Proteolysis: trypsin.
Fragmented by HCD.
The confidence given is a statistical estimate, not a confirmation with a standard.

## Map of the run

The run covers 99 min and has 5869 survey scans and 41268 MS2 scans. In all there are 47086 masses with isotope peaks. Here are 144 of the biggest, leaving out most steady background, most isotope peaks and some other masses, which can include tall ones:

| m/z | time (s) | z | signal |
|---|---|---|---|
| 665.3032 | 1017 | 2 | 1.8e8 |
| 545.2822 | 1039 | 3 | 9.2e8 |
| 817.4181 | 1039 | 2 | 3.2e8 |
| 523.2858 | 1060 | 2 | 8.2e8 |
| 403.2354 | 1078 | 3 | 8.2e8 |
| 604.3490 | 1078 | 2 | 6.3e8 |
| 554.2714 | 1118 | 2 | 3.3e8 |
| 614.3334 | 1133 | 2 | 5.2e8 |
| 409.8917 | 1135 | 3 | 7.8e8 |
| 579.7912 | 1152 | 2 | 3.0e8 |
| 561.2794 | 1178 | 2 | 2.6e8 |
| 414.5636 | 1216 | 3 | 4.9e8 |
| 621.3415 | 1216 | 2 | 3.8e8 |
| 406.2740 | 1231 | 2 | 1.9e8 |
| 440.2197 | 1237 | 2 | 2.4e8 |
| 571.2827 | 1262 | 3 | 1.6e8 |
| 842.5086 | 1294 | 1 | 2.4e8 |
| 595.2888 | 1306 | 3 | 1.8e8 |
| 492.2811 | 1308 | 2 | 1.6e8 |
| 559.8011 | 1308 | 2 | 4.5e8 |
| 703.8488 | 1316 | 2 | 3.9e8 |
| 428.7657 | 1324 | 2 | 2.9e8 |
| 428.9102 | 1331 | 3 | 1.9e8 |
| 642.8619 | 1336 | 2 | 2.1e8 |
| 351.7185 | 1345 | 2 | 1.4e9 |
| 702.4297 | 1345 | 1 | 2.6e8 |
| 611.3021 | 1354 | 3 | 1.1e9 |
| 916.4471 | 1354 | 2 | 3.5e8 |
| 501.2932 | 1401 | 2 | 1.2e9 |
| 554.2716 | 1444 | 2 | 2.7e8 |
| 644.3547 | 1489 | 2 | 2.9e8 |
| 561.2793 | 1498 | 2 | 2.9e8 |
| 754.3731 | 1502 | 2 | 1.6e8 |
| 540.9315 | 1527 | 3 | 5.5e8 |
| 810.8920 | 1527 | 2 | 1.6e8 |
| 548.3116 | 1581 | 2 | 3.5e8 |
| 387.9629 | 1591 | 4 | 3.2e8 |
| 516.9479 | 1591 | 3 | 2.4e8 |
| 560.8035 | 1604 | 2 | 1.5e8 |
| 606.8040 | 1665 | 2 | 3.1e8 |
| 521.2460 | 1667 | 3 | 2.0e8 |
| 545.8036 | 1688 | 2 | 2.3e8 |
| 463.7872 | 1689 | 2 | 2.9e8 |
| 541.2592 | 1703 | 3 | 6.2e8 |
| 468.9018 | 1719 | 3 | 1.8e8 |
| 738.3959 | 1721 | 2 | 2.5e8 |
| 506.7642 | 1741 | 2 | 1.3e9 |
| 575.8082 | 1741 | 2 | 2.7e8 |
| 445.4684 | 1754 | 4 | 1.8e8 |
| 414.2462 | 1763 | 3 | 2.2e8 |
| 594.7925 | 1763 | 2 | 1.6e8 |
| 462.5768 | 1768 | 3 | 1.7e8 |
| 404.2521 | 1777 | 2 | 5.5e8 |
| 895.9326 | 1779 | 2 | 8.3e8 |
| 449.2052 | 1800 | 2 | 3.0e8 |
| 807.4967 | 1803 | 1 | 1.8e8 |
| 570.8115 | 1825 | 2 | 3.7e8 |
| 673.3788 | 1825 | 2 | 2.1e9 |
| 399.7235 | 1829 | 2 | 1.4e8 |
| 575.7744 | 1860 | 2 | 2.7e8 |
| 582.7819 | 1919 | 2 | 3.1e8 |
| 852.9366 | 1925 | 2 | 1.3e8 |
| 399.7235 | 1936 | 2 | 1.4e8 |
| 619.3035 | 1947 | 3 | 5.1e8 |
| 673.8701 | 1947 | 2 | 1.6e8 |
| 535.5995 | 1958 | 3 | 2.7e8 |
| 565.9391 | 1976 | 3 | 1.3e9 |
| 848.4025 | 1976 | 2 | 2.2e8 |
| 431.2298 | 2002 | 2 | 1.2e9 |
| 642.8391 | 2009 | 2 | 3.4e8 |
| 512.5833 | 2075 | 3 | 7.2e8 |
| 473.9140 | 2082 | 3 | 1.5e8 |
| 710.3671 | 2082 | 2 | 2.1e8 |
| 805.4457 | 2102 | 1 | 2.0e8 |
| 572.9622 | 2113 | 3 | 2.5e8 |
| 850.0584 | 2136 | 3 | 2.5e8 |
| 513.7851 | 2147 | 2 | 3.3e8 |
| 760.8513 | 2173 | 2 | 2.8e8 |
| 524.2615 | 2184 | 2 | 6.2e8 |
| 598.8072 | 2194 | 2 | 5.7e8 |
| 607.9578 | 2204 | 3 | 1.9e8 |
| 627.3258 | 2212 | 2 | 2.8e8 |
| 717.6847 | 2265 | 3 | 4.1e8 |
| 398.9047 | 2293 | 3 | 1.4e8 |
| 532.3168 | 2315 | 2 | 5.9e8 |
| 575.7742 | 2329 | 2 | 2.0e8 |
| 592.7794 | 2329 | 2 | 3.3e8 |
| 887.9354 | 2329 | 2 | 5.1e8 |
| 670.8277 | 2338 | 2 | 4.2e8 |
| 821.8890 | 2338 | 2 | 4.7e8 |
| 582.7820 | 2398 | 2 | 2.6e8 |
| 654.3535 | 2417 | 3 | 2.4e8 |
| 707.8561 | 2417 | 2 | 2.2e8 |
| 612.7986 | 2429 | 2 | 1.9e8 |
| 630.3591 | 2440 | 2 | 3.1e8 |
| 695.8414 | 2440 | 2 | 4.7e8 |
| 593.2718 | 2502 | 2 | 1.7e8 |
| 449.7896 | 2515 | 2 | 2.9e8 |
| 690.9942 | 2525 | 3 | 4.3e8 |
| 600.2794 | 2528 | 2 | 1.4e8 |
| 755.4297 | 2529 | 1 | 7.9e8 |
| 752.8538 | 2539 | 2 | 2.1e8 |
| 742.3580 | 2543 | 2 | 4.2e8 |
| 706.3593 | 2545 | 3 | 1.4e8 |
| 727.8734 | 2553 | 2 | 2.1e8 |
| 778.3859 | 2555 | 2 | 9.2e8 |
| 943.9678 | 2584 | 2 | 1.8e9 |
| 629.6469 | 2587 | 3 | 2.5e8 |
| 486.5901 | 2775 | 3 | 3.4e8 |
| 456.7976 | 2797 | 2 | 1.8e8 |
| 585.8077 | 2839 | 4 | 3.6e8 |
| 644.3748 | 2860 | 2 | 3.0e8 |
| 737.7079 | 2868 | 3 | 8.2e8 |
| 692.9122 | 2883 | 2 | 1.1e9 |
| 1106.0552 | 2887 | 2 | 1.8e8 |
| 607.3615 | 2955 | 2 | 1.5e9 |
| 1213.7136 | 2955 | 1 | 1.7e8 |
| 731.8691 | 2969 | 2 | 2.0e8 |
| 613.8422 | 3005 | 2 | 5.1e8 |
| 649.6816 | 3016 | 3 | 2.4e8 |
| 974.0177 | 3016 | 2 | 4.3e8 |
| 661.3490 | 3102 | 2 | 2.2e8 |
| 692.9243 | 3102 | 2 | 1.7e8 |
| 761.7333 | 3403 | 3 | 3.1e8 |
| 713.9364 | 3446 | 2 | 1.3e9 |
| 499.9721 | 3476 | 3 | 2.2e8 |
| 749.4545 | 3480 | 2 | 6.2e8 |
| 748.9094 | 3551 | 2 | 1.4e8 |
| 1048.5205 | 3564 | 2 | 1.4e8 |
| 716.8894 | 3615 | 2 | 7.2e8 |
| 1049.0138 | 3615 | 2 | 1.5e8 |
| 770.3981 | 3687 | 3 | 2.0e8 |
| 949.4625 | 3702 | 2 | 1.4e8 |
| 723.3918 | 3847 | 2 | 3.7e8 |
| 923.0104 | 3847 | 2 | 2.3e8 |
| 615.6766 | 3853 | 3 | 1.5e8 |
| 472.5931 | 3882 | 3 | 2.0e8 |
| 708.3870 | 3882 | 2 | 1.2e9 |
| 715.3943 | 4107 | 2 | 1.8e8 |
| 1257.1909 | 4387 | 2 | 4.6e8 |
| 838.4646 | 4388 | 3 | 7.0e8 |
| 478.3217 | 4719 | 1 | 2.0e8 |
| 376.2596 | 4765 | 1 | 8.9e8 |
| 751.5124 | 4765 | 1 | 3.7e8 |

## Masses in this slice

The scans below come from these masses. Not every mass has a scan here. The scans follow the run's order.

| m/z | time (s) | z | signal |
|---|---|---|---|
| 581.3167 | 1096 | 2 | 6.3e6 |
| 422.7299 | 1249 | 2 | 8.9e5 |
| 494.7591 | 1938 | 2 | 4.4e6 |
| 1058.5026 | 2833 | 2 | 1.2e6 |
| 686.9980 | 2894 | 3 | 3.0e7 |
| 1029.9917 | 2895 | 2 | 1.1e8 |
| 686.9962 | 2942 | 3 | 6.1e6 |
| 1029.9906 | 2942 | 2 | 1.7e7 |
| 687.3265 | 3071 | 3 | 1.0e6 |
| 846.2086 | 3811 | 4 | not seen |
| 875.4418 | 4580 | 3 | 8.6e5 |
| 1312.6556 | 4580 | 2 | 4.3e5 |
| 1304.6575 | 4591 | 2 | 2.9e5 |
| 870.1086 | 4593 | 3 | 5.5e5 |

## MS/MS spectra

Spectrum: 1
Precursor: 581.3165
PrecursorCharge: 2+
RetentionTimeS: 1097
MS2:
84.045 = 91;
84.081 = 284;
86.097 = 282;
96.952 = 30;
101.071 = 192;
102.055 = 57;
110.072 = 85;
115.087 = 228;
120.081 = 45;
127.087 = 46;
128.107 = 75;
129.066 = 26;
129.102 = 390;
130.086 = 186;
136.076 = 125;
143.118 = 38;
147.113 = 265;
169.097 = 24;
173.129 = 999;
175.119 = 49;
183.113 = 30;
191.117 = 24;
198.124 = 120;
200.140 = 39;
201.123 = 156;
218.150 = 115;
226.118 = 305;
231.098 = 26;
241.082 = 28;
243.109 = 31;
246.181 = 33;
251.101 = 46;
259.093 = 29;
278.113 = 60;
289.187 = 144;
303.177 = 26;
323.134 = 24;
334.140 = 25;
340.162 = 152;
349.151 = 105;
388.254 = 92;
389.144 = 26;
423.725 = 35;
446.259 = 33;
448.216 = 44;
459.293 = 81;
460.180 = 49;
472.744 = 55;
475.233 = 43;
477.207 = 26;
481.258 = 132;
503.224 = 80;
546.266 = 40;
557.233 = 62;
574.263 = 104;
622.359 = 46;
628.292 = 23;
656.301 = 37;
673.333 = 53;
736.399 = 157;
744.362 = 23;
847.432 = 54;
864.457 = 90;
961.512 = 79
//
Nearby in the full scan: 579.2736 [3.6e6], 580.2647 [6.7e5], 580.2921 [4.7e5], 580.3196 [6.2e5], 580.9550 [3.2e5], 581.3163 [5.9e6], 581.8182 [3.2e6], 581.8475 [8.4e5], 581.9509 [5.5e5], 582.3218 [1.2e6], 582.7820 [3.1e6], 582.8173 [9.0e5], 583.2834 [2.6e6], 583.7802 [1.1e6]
Explained peaks: 147.113 [y1] | 218.150 [y2] | 289.187 [y3] | 388.254 [y4] | 459.293 [y5] | 622.359 [y6] | 736.399 [y7] | 864.457 [y8] | 961.512 [y9] | 481.258 [y9^2+] | 201.123 [b2] | 129.102 [y1-H2O] | 130.086 [y1-NH3] | 200.140 [y2-H2O] | 847.432 [y8-NH3] | 472.744 [y9-NH3^2+] | 183.113 [b2-H2O] | 173.129 [a2] | 198.124 [internal PQ-CO] | 226.118 [internal PQ] | 243.109 [internal QN] | 278.113 [internal NY] | 340.162 [internal PQN] | 349.151 [internal NYA] | 448.216 [internal NYAV] | 477.207 [internal QNYA] | 503.224 [internal PQNY] | 574.263 [internal PQNYA] | 673.333 [internal PQNYAV] | 84.045 [imm(Q-NH3)] | 84.081 [imm(K-NH3)] | 101.071 [imm(Q)] | 136.076 [imm(Y)]
Peptide matches:
1. TVPQNYAVAAK [confident]

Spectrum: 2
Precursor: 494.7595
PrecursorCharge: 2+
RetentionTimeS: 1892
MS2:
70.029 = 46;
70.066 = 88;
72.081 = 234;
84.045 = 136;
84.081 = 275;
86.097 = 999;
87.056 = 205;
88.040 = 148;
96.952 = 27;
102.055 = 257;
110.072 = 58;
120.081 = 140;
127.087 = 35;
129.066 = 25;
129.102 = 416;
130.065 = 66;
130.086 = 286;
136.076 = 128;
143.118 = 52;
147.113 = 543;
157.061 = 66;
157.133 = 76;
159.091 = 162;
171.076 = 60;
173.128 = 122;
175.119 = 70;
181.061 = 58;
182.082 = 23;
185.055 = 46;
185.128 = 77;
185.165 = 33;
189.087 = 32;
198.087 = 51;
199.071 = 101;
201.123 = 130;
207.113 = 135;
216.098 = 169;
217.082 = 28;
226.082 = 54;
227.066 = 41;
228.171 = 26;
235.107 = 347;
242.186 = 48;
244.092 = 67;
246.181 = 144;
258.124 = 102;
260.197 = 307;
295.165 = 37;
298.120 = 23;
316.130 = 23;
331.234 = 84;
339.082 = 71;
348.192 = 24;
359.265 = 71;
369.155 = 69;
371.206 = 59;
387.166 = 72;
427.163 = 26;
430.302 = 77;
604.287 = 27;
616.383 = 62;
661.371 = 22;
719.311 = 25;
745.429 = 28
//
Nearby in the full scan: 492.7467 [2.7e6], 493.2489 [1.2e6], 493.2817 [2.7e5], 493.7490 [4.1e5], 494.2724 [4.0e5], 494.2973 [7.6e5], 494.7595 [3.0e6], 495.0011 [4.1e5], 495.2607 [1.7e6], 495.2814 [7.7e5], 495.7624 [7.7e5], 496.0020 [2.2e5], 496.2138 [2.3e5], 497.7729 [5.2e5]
Explained peaks: 147.113 [y1] | 246.181 [y2] | 359.265 [y3] | 430.302 [y4] | 616.383 [y5] | 745.429 [y6] | 244.092 [b2] | 129.102 [y1-H2O] | 130.086 [y1-NH3] | 228.171 [y2-H2O] | 226.082 [b2-H2O] | 227.066 [b2-NH3] | 87.056 [a1] | 216.098 [a2] | 157.133 [internal AL-CO] | 185.128 [internal AL] | 258.124 [internal WA] | 298.120 [internal EW-H2O] | 316.130 [internal EW] | 369.155 [internal EWA-H2O] | 371.206 [internal WAL] | 387.166 [internal EWA] | 72.081 [imm(V)] | 84.045 [imm(E-H2O)] | 84.081 [imm(K-NH3)] | 86.097 [imm(L/I)] | 102.055 [imm(E)] | 159.091 [imm(W)]
Peptide matches:
1. NEEWALVK [confident]

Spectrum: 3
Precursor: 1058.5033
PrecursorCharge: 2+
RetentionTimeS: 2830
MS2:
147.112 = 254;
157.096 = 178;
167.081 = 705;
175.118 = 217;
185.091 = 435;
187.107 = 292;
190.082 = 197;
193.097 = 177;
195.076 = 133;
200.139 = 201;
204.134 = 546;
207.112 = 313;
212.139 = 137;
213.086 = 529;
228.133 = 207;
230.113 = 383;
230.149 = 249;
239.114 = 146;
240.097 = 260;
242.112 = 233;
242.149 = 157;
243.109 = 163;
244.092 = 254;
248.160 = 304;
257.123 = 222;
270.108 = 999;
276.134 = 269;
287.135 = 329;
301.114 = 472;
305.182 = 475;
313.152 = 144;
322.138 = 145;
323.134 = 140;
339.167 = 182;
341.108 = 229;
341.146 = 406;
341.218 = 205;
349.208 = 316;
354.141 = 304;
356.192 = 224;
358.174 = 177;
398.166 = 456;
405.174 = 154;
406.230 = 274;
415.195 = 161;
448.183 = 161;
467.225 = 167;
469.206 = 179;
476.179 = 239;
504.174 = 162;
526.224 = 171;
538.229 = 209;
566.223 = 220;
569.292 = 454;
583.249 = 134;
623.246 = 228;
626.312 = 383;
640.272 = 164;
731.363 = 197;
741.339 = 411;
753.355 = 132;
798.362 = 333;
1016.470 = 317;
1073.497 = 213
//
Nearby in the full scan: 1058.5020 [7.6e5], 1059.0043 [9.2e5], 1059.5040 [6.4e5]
Explained peaks: 147.112 [y1] | 248.160 [y2] | 349.208 [y3] | 569.292 [y5] | 741.339 [y7] | 1016.470 [y9] | 230.149 [y2-H2O]
Peptide matches:
1. (cam)-FSPDQQNLIFQGDGYTTK [doubtful]
2. FSPDQQNLIFQGDGYTTK(cam) [doubtful]
These differ only in where the modification sits.

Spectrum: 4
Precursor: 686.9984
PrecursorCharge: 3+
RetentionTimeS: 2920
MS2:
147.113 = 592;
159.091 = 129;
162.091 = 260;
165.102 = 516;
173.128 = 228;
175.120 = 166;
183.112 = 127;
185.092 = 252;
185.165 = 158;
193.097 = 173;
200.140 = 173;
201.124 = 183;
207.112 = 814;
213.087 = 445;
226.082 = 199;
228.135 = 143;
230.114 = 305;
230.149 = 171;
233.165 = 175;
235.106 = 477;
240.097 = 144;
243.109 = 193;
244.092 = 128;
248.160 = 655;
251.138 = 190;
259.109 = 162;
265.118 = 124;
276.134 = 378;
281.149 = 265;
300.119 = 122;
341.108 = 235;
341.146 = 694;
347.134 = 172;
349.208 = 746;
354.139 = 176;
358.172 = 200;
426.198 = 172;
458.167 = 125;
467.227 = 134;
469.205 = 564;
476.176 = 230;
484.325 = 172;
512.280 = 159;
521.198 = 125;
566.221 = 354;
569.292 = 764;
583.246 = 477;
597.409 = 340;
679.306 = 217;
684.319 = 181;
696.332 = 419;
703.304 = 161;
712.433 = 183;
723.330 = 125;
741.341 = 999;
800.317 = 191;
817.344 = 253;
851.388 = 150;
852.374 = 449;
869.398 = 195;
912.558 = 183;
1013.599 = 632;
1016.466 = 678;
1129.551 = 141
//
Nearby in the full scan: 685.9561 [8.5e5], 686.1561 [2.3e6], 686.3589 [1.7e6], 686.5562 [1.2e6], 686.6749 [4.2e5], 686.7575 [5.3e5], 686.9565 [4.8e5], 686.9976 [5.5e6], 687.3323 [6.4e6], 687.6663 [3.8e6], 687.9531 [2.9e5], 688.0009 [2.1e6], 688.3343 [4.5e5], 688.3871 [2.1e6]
Explained peaks: 147.113 [y1] | 248.160 [y2] | 349.208 [y3] | 569.292 [y5] | 684.319 [y6] | 741.341 [y7] | 869.398 [y8] | 1016.466 [y9] | 1129.551 [y10] | 235.106 [b2] | 703.304 [b6] | 817.344 [b7] | 230.149 [y2-H2O] | 723.330 [y7-H2O] | 851.388 [y8-H2O] | 852.374 [y8-NH3] | 426.198 [y8-H2O^2+] | 800.317 [b7-NH3] | 207.112 [a2] | 185.092 [internal SP] | 200.140 [internal NL-CO] | 213.087 [internal PD] | 228.135 [internal NL] | 243.109 [internal QN] | 244.092 [internal DQ] | 265.118 [internal YT] | 276.134 [internal FQ] | 300.119 [internal SPD] | 341.146 [internal PDQ] | 469.205 [internal PDQQ] | 583.246 [internal PDQQN] | 696.332 [internal PDQQNL]
Peptide matches:
1. FSPDQQNLIFQGDGYTTK [confident]

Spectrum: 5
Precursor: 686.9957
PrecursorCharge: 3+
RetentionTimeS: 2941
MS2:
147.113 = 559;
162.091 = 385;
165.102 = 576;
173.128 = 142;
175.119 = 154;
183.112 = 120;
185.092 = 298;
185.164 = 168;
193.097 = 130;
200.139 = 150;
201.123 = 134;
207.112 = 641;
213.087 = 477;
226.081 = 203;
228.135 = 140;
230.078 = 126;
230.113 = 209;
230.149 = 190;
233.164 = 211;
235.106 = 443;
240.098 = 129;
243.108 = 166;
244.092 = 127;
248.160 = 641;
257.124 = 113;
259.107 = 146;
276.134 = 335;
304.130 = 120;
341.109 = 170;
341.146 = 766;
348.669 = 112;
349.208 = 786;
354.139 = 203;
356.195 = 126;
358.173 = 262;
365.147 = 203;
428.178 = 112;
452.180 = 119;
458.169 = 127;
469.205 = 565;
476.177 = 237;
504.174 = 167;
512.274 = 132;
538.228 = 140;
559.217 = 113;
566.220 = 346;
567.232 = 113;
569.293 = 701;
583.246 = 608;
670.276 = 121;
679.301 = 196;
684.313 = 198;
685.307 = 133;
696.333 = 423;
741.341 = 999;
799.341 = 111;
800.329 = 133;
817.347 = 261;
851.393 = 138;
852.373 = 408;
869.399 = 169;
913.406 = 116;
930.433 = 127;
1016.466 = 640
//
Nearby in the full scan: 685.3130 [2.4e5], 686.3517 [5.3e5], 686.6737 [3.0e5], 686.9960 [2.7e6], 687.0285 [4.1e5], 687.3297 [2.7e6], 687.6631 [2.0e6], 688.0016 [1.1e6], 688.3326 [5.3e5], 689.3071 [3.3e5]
Same precursor as scan 4 and at about the same time. The peaks in common include that scan's y1, y2, y3, y5, y6, y7, y8 and y9.
Explained peaks: 147.113 [y1] | 248.160 [y2] | 349.208 [y3] | 512.274 [y4] | 569.293 [y5] | 684.313 [y6] | 741.341 [y7] | 869.399 [y8] | 1016.466 [y9] | 235.106 [b2] | 817.347 [b7] | 930.433 [b8] | 230.149 [y2-H2O] | 851.393 [y8-H2O] | 852.373 [y8-NH3] | 799.341 [b7-H2O] | 913.406 [b8-NH3] | 207.112 [a2] | 185.092 [internal SP] | 200.139 [internal NL-CO] | 213.087 [internal PD] | 228.135 [internal NL] | 230.078 [internal GDG] | 243.108 [internal QN] | 244.092 [internal DQ] | 257.124 [internal QQ] | 276.134 [internal FQ] | 341.146 [internal PDQ] | 356.195 [internal QNL] | 428.178 [internal SPDQ] | 469.205 [internal PDQQ] | 583.246 [internal PDQQN] | 696.333 [internal PDQQNL]
Peptide matches:
1. FSPDQQNLIFQGDGYTTK [confident]

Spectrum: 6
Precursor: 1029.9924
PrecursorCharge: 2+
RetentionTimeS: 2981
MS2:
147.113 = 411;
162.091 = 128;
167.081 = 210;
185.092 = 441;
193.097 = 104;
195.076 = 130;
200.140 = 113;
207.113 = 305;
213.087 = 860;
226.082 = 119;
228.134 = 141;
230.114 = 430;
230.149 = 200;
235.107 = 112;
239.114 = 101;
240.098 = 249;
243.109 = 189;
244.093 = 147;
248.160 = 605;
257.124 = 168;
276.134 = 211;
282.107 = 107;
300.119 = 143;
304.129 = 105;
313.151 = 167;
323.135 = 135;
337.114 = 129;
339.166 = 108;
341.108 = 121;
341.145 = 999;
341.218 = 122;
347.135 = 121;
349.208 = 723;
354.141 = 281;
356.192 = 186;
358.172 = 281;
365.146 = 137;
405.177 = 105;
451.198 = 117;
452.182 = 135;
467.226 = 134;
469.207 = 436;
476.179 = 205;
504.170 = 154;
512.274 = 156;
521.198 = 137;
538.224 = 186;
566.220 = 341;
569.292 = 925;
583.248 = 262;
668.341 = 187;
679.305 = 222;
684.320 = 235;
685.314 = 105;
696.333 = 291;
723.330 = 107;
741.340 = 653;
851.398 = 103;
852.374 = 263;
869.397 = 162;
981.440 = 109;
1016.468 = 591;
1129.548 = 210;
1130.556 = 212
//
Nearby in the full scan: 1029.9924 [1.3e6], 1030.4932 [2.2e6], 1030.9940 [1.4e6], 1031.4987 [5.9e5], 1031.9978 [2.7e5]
Same neutral mass as scan 4, at another charge. Shared peaks include scan 4's y2, y3, y5, y6, y7, y8, y9 and y10.
Explained peaks: 147.113 [y1] | 248.160 [y2] | 349.208 [y3] | 512.274 [y4] | 569.292 [y5] | 684.320 [y6] | 741.340 [y7] | 869.397 [y8] | 1016.468 [y9] | 1129.548 [y10] | 235.107 [b2] | 230.149 [y2-H2O] | 723.330 [y7-H2O] | 851.398 [y8-H2O] | 852.374 [y8-NH3] | 207.113 [a2] | 282.107 [internal SPD-H2O] | 300.119 [internal SPD] | 341.145 [internal PDQ] | 341.218 [internal NLI] | 356.192 [internal QNL] | 469.207 [internal PDQQ] | 583.248 [internal PDQQN] | 696.333 [internal PDQQNL] | 1130.556 [y10 isotope]
Peptide matches:
1. FSPDQQNLIFQGDGYTTK [confident]

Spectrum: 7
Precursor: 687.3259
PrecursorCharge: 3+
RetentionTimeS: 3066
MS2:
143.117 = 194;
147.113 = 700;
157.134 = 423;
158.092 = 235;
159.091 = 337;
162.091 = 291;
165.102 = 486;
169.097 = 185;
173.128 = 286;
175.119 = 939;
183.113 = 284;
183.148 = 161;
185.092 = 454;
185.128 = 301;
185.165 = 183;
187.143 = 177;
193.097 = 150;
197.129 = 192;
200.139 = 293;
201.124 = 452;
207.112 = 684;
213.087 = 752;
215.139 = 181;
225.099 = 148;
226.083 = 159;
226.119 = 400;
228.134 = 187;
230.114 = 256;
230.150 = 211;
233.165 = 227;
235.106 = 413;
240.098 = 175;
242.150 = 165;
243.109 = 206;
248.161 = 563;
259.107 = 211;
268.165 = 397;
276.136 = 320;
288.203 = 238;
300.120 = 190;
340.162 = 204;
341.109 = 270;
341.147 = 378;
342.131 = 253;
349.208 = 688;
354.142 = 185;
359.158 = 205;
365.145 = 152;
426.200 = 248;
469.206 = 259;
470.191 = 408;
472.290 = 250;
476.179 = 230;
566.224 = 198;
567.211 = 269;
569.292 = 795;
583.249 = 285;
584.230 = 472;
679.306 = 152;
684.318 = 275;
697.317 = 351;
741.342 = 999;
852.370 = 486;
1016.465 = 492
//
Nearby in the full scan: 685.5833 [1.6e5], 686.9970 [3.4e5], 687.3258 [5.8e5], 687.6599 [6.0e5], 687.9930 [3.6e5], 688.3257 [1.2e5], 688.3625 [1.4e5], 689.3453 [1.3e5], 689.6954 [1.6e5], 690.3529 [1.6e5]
Explained peaks: 147.113 [y1] | 248.161 [y2] | 349.208 [y3] | 569.292 [y5] | 684.318 [y6] | 741.342 [y7] | 1016.465 [y9] | 235.106 [b2] | 230.150 [y2-H2O] | 852.370 [y8-NH3] | 426.200 [y8-H2O^2+] | 207.112 [a2] | 300.120 [internal SPD] | 341.147 [internal PDQ] | 469.206 [internal PDQQ] | 584.230 [internal PDQQN(deam)] | 697.317 [internal PDQQN(deam)L]
Peptide matches:
1. FSPDQQN(deam)LIFQGDGYTTK [tentative]
2. FSPDQQ(deam)NLIFQGDGYTTK [doubtful]
3. FSPDQ(deam)QNLIFQGDGYTTK [doubtful]
These differ only in where the modification sits.

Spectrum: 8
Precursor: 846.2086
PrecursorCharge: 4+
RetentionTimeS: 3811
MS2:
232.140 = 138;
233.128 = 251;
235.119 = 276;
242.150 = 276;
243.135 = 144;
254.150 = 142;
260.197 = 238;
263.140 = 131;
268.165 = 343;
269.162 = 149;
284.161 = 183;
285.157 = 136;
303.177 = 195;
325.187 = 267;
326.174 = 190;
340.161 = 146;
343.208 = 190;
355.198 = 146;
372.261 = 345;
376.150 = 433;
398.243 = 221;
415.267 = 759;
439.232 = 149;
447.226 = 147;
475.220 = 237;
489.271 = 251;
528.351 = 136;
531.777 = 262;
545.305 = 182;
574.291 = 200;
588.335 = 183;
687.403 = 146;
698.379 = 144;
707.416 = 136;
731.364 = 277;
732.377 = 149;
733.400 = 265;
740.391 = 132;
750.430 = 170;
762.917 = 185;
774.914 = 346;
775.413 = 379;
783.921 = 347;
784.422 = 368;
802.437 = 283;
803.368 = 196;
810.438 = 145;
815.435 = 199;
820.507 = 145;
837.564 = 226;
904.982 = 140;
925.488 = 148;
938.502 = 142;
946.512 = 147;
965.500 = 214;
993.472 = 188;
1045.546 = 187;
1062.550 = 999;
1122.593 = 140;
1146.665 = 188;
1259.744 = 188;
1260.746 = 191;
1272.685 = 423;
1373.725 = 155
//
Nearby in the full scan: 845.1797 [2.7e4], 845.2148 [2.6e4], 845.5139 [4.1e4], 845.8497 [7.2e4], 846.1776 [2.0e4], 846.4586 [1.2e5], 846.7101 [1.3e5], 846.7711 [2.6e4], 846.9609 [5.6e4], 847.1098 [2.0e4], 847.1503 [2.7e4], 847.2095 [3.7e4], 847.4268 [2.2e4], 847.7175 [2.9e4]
Explained peaks: 260.197 [y2] | 489.271 [y4] | 588.335 [y5] | 687.403 [y6] | 802.437 [y7] | 965.500 [y8] | 1062.550 [y9] | 531.777 [y9^2+] | 1272.685 [y11] | 1373.725 [y12] | 815.435 [y22^3+] | 355.198 [b3] | 938.502 [b9] | 733.400 [b14^2+] | 783.921 [b15^2+] | 904.982 [b17^2+] | 784.422 [y7-H2O] | 774.914 [b15-H2O^2+] | 775.413 [b15-NH3^2+] | 946.512 [b18-H2O^2+] | 376.150 [internal PYD] | 475.220 [internal PYDV] | 574.291 [internal PYDVV]
Peptide matches:
1. KPEGPKPGFK(carb)VEGATLETVTPIPYDVVNDLK [doubtful]
2. K(carb)PEGPKPGFKVEGATLETVTPIPYDVVNDLK [doubtful]
These differ only in where the modification sits.

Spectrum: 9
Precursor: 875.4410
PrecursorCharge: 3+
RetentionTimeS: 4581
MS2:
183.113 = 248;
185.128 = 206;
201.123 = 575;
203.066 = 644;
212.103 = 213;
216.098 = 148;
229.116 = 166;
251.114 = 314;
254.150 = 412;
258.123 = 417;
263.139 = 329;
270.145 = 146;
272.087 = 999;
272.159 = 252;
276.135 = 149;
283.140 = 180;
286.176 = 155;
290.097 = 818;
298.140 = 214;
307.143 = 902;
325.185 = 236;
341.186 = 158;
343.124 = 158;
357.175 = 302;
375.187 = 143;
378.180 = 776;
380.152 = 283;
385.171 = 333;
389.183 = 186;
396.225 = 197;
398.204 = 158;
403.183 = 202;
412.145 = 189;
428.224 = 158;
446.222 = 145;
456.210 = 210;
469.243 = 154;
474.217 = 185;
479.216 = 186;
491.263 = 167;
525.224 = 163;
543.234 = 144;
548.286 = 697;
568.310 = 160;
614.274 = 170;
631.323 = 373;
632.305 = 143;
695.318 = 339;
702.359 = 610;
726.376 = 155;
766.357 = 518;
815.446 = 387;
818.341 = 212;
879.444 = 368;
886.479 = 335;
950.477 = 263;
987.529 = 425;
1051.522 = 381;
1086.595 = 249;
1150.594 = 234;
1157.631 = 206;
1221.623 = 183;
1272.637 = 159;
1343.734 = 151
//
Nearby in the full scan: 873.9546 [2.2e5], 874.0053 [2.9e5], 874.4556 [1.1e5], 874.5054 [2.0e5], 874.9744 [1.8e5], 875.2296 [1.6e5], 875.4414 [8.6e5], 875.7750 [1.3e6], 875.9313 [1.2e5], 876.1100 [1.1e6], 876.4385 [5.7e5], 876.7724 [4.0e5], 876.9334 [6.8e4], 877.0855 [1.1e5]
Explained peaks: 307.143 [y2] | 378.180 [y3] | 491.263 [y4] | 548.286 [y5] | 695.318 [y6] | 766.357 [y7] | 879.444 [y8] | 950.477 [y9] | 1051.522 [y10] | 1150.594 [y11] | 1221.623 [y12] | 203.066 [b2] | 290.097 [b3] | 403.183 [b4] | 474.217 [b5] | 631.323 [y6-CH4SO] | 702.359 [y7-CH4SO] | 815.446 [y8-CH4SO] | 886.479 [y9-CH4SO] | 987.529 [y10-CH4SO] | 1086.595 [y11-CH4SO] | 1157.631 [y12-CH4SO] | 272.087 [b3-H2O] | 385.171 [b4-H2O] | 456.210 [b5-H2O] | 614.274 [b7-H2O] | 375.187 [a4] | 446.222 [a5] | 183.113 [internal SL-H2O] | 185.128 [internal LA] | 201.123 [internal SL] | 216.098 [internal SAG] | 254.150 [internal SLA-H2O] | 258.123 [internal AW] | 272.159 [internal SLA] | 286.176 [internal SVV] | 389.183 [internal LAM(ox)G]
Peptide matches:
1. SDSLASAGATSVVAWAVTALAM(ox)GLAC(cam)K [confident]

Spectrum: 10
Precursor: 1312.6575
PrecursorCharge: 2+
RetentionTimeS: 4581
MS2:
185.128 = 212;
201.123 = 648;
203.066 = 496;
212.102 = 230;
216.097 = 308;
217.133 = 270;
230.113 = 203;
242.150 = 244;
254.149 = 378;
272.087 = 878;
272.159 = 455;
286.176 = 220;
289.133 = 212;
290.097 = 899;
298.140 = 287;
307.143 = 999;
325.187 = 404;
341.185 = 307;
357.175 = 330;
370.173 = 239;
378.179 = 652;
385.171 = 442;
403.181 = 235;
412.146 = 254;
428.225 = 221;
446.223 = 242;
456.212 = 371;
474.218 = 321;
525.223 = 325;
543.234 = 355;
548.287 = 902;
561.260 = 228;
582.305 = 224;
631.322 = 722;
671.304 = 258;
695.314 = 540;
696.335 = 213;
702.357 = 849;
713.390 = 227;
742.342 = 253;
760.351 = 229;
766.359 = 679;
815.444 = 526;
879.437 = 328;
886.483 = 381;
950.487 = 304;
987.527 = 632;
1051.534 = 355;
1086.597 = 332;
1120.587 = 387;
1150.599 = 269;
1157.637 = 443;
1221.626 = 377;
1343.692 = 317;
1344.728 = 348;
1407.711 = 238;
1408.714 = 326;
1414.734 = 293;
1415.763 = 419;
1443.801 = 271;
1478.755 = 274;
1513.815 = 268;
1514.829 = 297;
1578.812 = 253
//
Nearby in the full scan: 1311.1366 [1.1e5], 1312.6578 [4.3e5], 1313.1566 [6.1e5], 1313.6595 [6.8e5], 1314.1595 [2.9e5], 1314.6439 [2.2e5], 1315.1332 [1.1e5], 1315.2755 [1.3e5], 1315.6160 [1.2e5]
Same neutral mass as scan 9, in a different charge state and at about the same time. Shared peaks include scan 9's y5, y6, y7, y8, y9, y10, y11 and y12.
Explained peaks: 307.143 [y2] | 378.179 [y3] | 548.287 [y5] | 695.314 [y6] | 766.359 [y7] | 879.437 [y8] | 950.487 [y9] | 1051.534 [y10] | 1150.599 [y11] | 1221.626 [y12] | 1407.711 [y13] | 1478.755 [y14] | 203.066 [b2] | 290.097 [b3] | 403.181 [b4] | 474.218 [b5] | 561.260 [b6] | 760.351 [b9] | 289.133 [y2-H2O] | 631.322 [y6-CH4SO] | 702.357 [y7-CH4SO] | 815.444 [y8-CH4SO] | 886.483 [y9-CH4SO] | 987.527 [y10-CH4SO] | 1086.597 [y11-CH4SO] | 1157.637 [y12-CH4SO] | 1513.815 [y15-CH4SO] | 272.087 [b3-H2O] | 385.171 [b4-H2O] | 456.212 [b5-H2O] | 543.234 [b6-H2O] | 671.304 [b8-H2O] | 742.342 [b9-H2O] | 446.223 [a5] | 185.128 [internal LA] | 201.123 [internal SL] | 212.102 [internal ASA-H2O] | 216.097 [internal SAG] | 230.113 [internal ASA] | 242.150 [internal GLA] | 254.149 [internal SLA-H2O] | 272.159 [internal SLA] | 286.176 [internal SVV] | 428.225 [internal VAWA] | 1408.714 [y13 isotope] | 1514.829 [y15-CH4SO isotope]
Peptide matches:
1. SDSLASAGATSVVAWAVTALAM(ox)GLAC(cam)K [confident]

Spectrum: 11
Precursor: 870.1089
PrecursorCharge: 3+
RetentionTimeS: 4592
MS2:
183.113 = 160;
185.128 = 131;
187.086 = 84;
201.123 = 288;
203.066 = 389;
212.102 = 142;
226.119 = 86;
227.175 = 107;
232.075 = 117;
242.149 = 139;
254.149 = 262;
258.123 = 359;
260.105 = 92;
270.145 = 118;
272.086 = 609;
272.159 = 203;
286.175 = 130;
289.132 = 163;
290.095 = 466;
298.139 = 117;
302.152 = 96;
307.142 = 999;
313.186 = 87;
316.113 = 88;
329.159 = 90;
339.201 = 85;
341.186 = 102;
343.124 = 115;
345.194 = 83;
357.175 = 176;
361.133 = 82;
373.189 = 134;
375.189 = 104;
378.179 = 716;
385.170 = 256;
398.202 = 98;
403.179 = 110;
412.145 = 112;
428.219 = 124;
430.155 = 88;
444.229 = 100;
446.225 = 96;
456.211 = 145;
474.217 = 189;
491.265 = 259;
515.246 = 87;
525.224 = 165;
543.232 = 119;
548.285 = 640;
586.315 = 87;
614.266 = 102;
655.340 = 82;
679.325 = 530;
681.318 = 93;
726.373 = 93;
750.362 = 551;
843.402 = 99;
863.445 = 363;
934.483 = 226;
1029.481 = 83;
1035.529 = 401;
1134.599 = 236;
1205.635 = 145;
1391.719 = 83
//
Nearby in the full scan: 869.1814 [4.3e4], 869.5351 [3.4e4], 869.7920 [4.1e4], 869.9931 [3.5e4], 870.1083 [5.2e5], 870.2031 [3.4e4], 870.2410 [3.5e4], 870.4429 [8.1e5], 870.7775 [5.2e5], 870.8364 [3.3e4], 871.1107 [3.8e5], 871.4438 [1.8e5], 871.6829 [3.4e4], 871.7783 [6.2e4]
Compared with scan 10, this peptide measures about 16.00 Da lighter. The peaks in common include that scan's b2, b3, b4, b5, y2, y3 and y5. Moved by the same mass: scan 10's y6 to 679.325, y7 to 750.362, y8 to 863.445, y9 to 934.483, y10 to 1035.529.
Explained peaks: 307.142 [y2] | 378.179 [y3] | 491.265 [y4] | 548.285 [y5] | 679.325 [y6] | 750.362 [y7] | 863.445 [y8] | 934.483 [y9] | 1035.529 [y10] | 1134.599 [y11] | 1205.635 [y12] | 1391.719 [y13] | 203.066 [b2] | 290.095 [b3] | 403.179 [b4] | 474.217 [b5] | 289.132 [y2-H2O] | 272.086 [b3-H2O] | 385.170 [b4-H2O] | 456.211 [b5-H2O] | 1029.481 [b12-H2O] | 375.189 [a4] | 446.225 [a5] | 183.113 [internal SL-H2O] | 185.128 [internal LA] | 201.123 [internal SL] | 232.075 [internal AC(cam)] | 242.149 [internal GLA] | 254.149 [internal SLA-H2O] | 258.123 [internal AW] | 260.105 [internal AMG] | 272.159 [internal SLA] | 286.175 [internal SVV] | 302.152 [internal MGL] | 329.159 [internal AWA] | 373.189 [internal LAMG]
Peptide matches:
1. SDSLASAGATSVVAWAVTALAMGLAC(cam)K [confident]

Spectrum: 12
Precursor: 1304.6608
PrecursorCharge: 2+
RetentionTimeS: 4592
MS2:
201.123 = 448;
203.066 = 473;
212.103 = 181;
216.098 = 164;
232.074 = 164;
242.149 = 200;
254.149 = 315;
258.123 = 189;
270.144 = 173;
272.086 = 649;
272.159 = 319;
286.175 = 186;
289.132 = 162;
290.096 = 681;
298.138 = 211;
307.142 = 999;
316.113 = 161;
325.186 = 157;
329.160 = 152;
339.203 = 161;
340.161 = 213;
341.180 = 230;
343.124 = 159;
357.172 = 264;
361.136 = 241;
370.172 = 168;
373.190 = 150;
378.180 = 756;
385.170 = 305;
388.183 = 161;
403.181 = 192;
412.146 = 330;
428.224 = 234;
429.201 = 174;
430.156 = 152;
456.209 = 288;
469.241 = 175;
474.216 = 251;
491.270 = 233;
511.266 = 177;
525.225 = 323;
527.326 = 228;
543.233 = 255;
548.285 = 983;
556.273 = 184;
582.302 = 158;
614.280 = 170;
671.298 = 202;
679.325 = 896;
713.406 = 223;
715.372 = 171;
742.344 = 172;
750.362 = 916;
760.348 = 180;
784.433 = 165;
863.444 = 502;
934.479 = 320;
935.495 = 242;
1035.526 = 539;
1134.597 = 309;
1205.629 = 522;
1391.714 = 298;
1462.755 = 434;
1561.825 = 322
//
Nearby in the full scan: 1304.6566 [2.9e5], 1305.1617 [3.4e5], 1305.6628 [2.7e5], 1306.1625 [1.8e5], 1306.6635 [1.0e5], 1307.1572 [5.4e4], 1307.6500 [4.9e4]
Same neutral mass as scan 11, at another charge and at about the same time. Shared peaks include that scan's y6, y7, y8, y9, y10, y11, y12 and y13.
Explained peaks: 307.142 [y2] | 378.180 [y3] | 548.285 [y5] | 679.325 [y6] | 750.362 [y7] | 863.444 [y8] | 934.479 [y9] | 1035.526 [y10] | 1134.597 [y11] | 1205.629 [y12] | 1391.714 [y13] | 1462.755 [y14] | 1561.825 [y15] | 203.066 [b2] | 290.096 [b3] | 403.181 [b4] | 474.216 [b5] | 760.348 [b9] | 289.132 [y2-H2O] | 272.086 [b3-H2O] | 385.170 [b4-H2O] | 456.209 [b5-H2O] | 543.233 [b6-H2O] | 614.280 [b7-H2O] | 671.298 [b8-H2O] | 201.123 [internal SL] | 216.098 [internal SAG] | 232.074 [internal AC(cam)] | 242.149 [internal GLA] | 254.149 [internal SLA-H2O] | 258.123 [internal AW] | 272.159 [internal SLA] | 286.175 [internal SVV] | 329.160 [internal AWA] | 373.190 [internal LAMG]
Peptide matches:
1. SDSLASAGATSVVAWAVTALAMGLAC(cam)K [confident]

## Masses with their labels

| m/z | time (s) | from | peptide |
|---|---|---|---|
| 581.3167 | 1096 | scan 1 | TVPQNYAVAAK |
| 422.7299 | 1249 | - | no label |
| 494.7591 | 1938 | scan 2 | NEEWALVK |
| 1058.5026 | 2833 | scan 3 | (cam)-FSPDQQNLIFQGDGYTTK (only a guess) |
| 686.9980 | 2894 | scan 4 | FSPDQQNLIFQGDGYTTK |
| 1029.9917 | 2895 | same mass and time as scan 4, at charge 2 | FSPDQQNLIFQGDGYTTK |
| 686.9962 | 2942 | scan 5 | FSPDQQNLIFQGDGYTTK |
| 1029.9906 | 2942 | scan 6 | FSPDQQNLIFQGDGYTTK |
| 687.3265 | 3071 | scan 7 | FSPDQQN(deam)LIFQGDGYTTK (site uncertain) |
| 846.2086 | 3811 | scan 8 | KPEGPKPGFK(carb)VEGATLETVTPIPYDVVNDLK (only a guess) |
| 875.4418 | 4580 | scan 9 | SDSLASAGATSVVAWAVTALAM(ox)GLAC(cam)K |
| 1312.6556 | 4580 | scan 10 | SDSLASAGATSVVAWAVTALAM(ox)GLAC(cam)K |
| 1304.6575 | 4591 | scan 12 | SDSLASAGATSVVAWAVTALAMGLAC(cam)K |
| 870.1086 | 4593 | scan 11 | SDSLASAGATSVVAWAVTALAMGLAC(cam)K |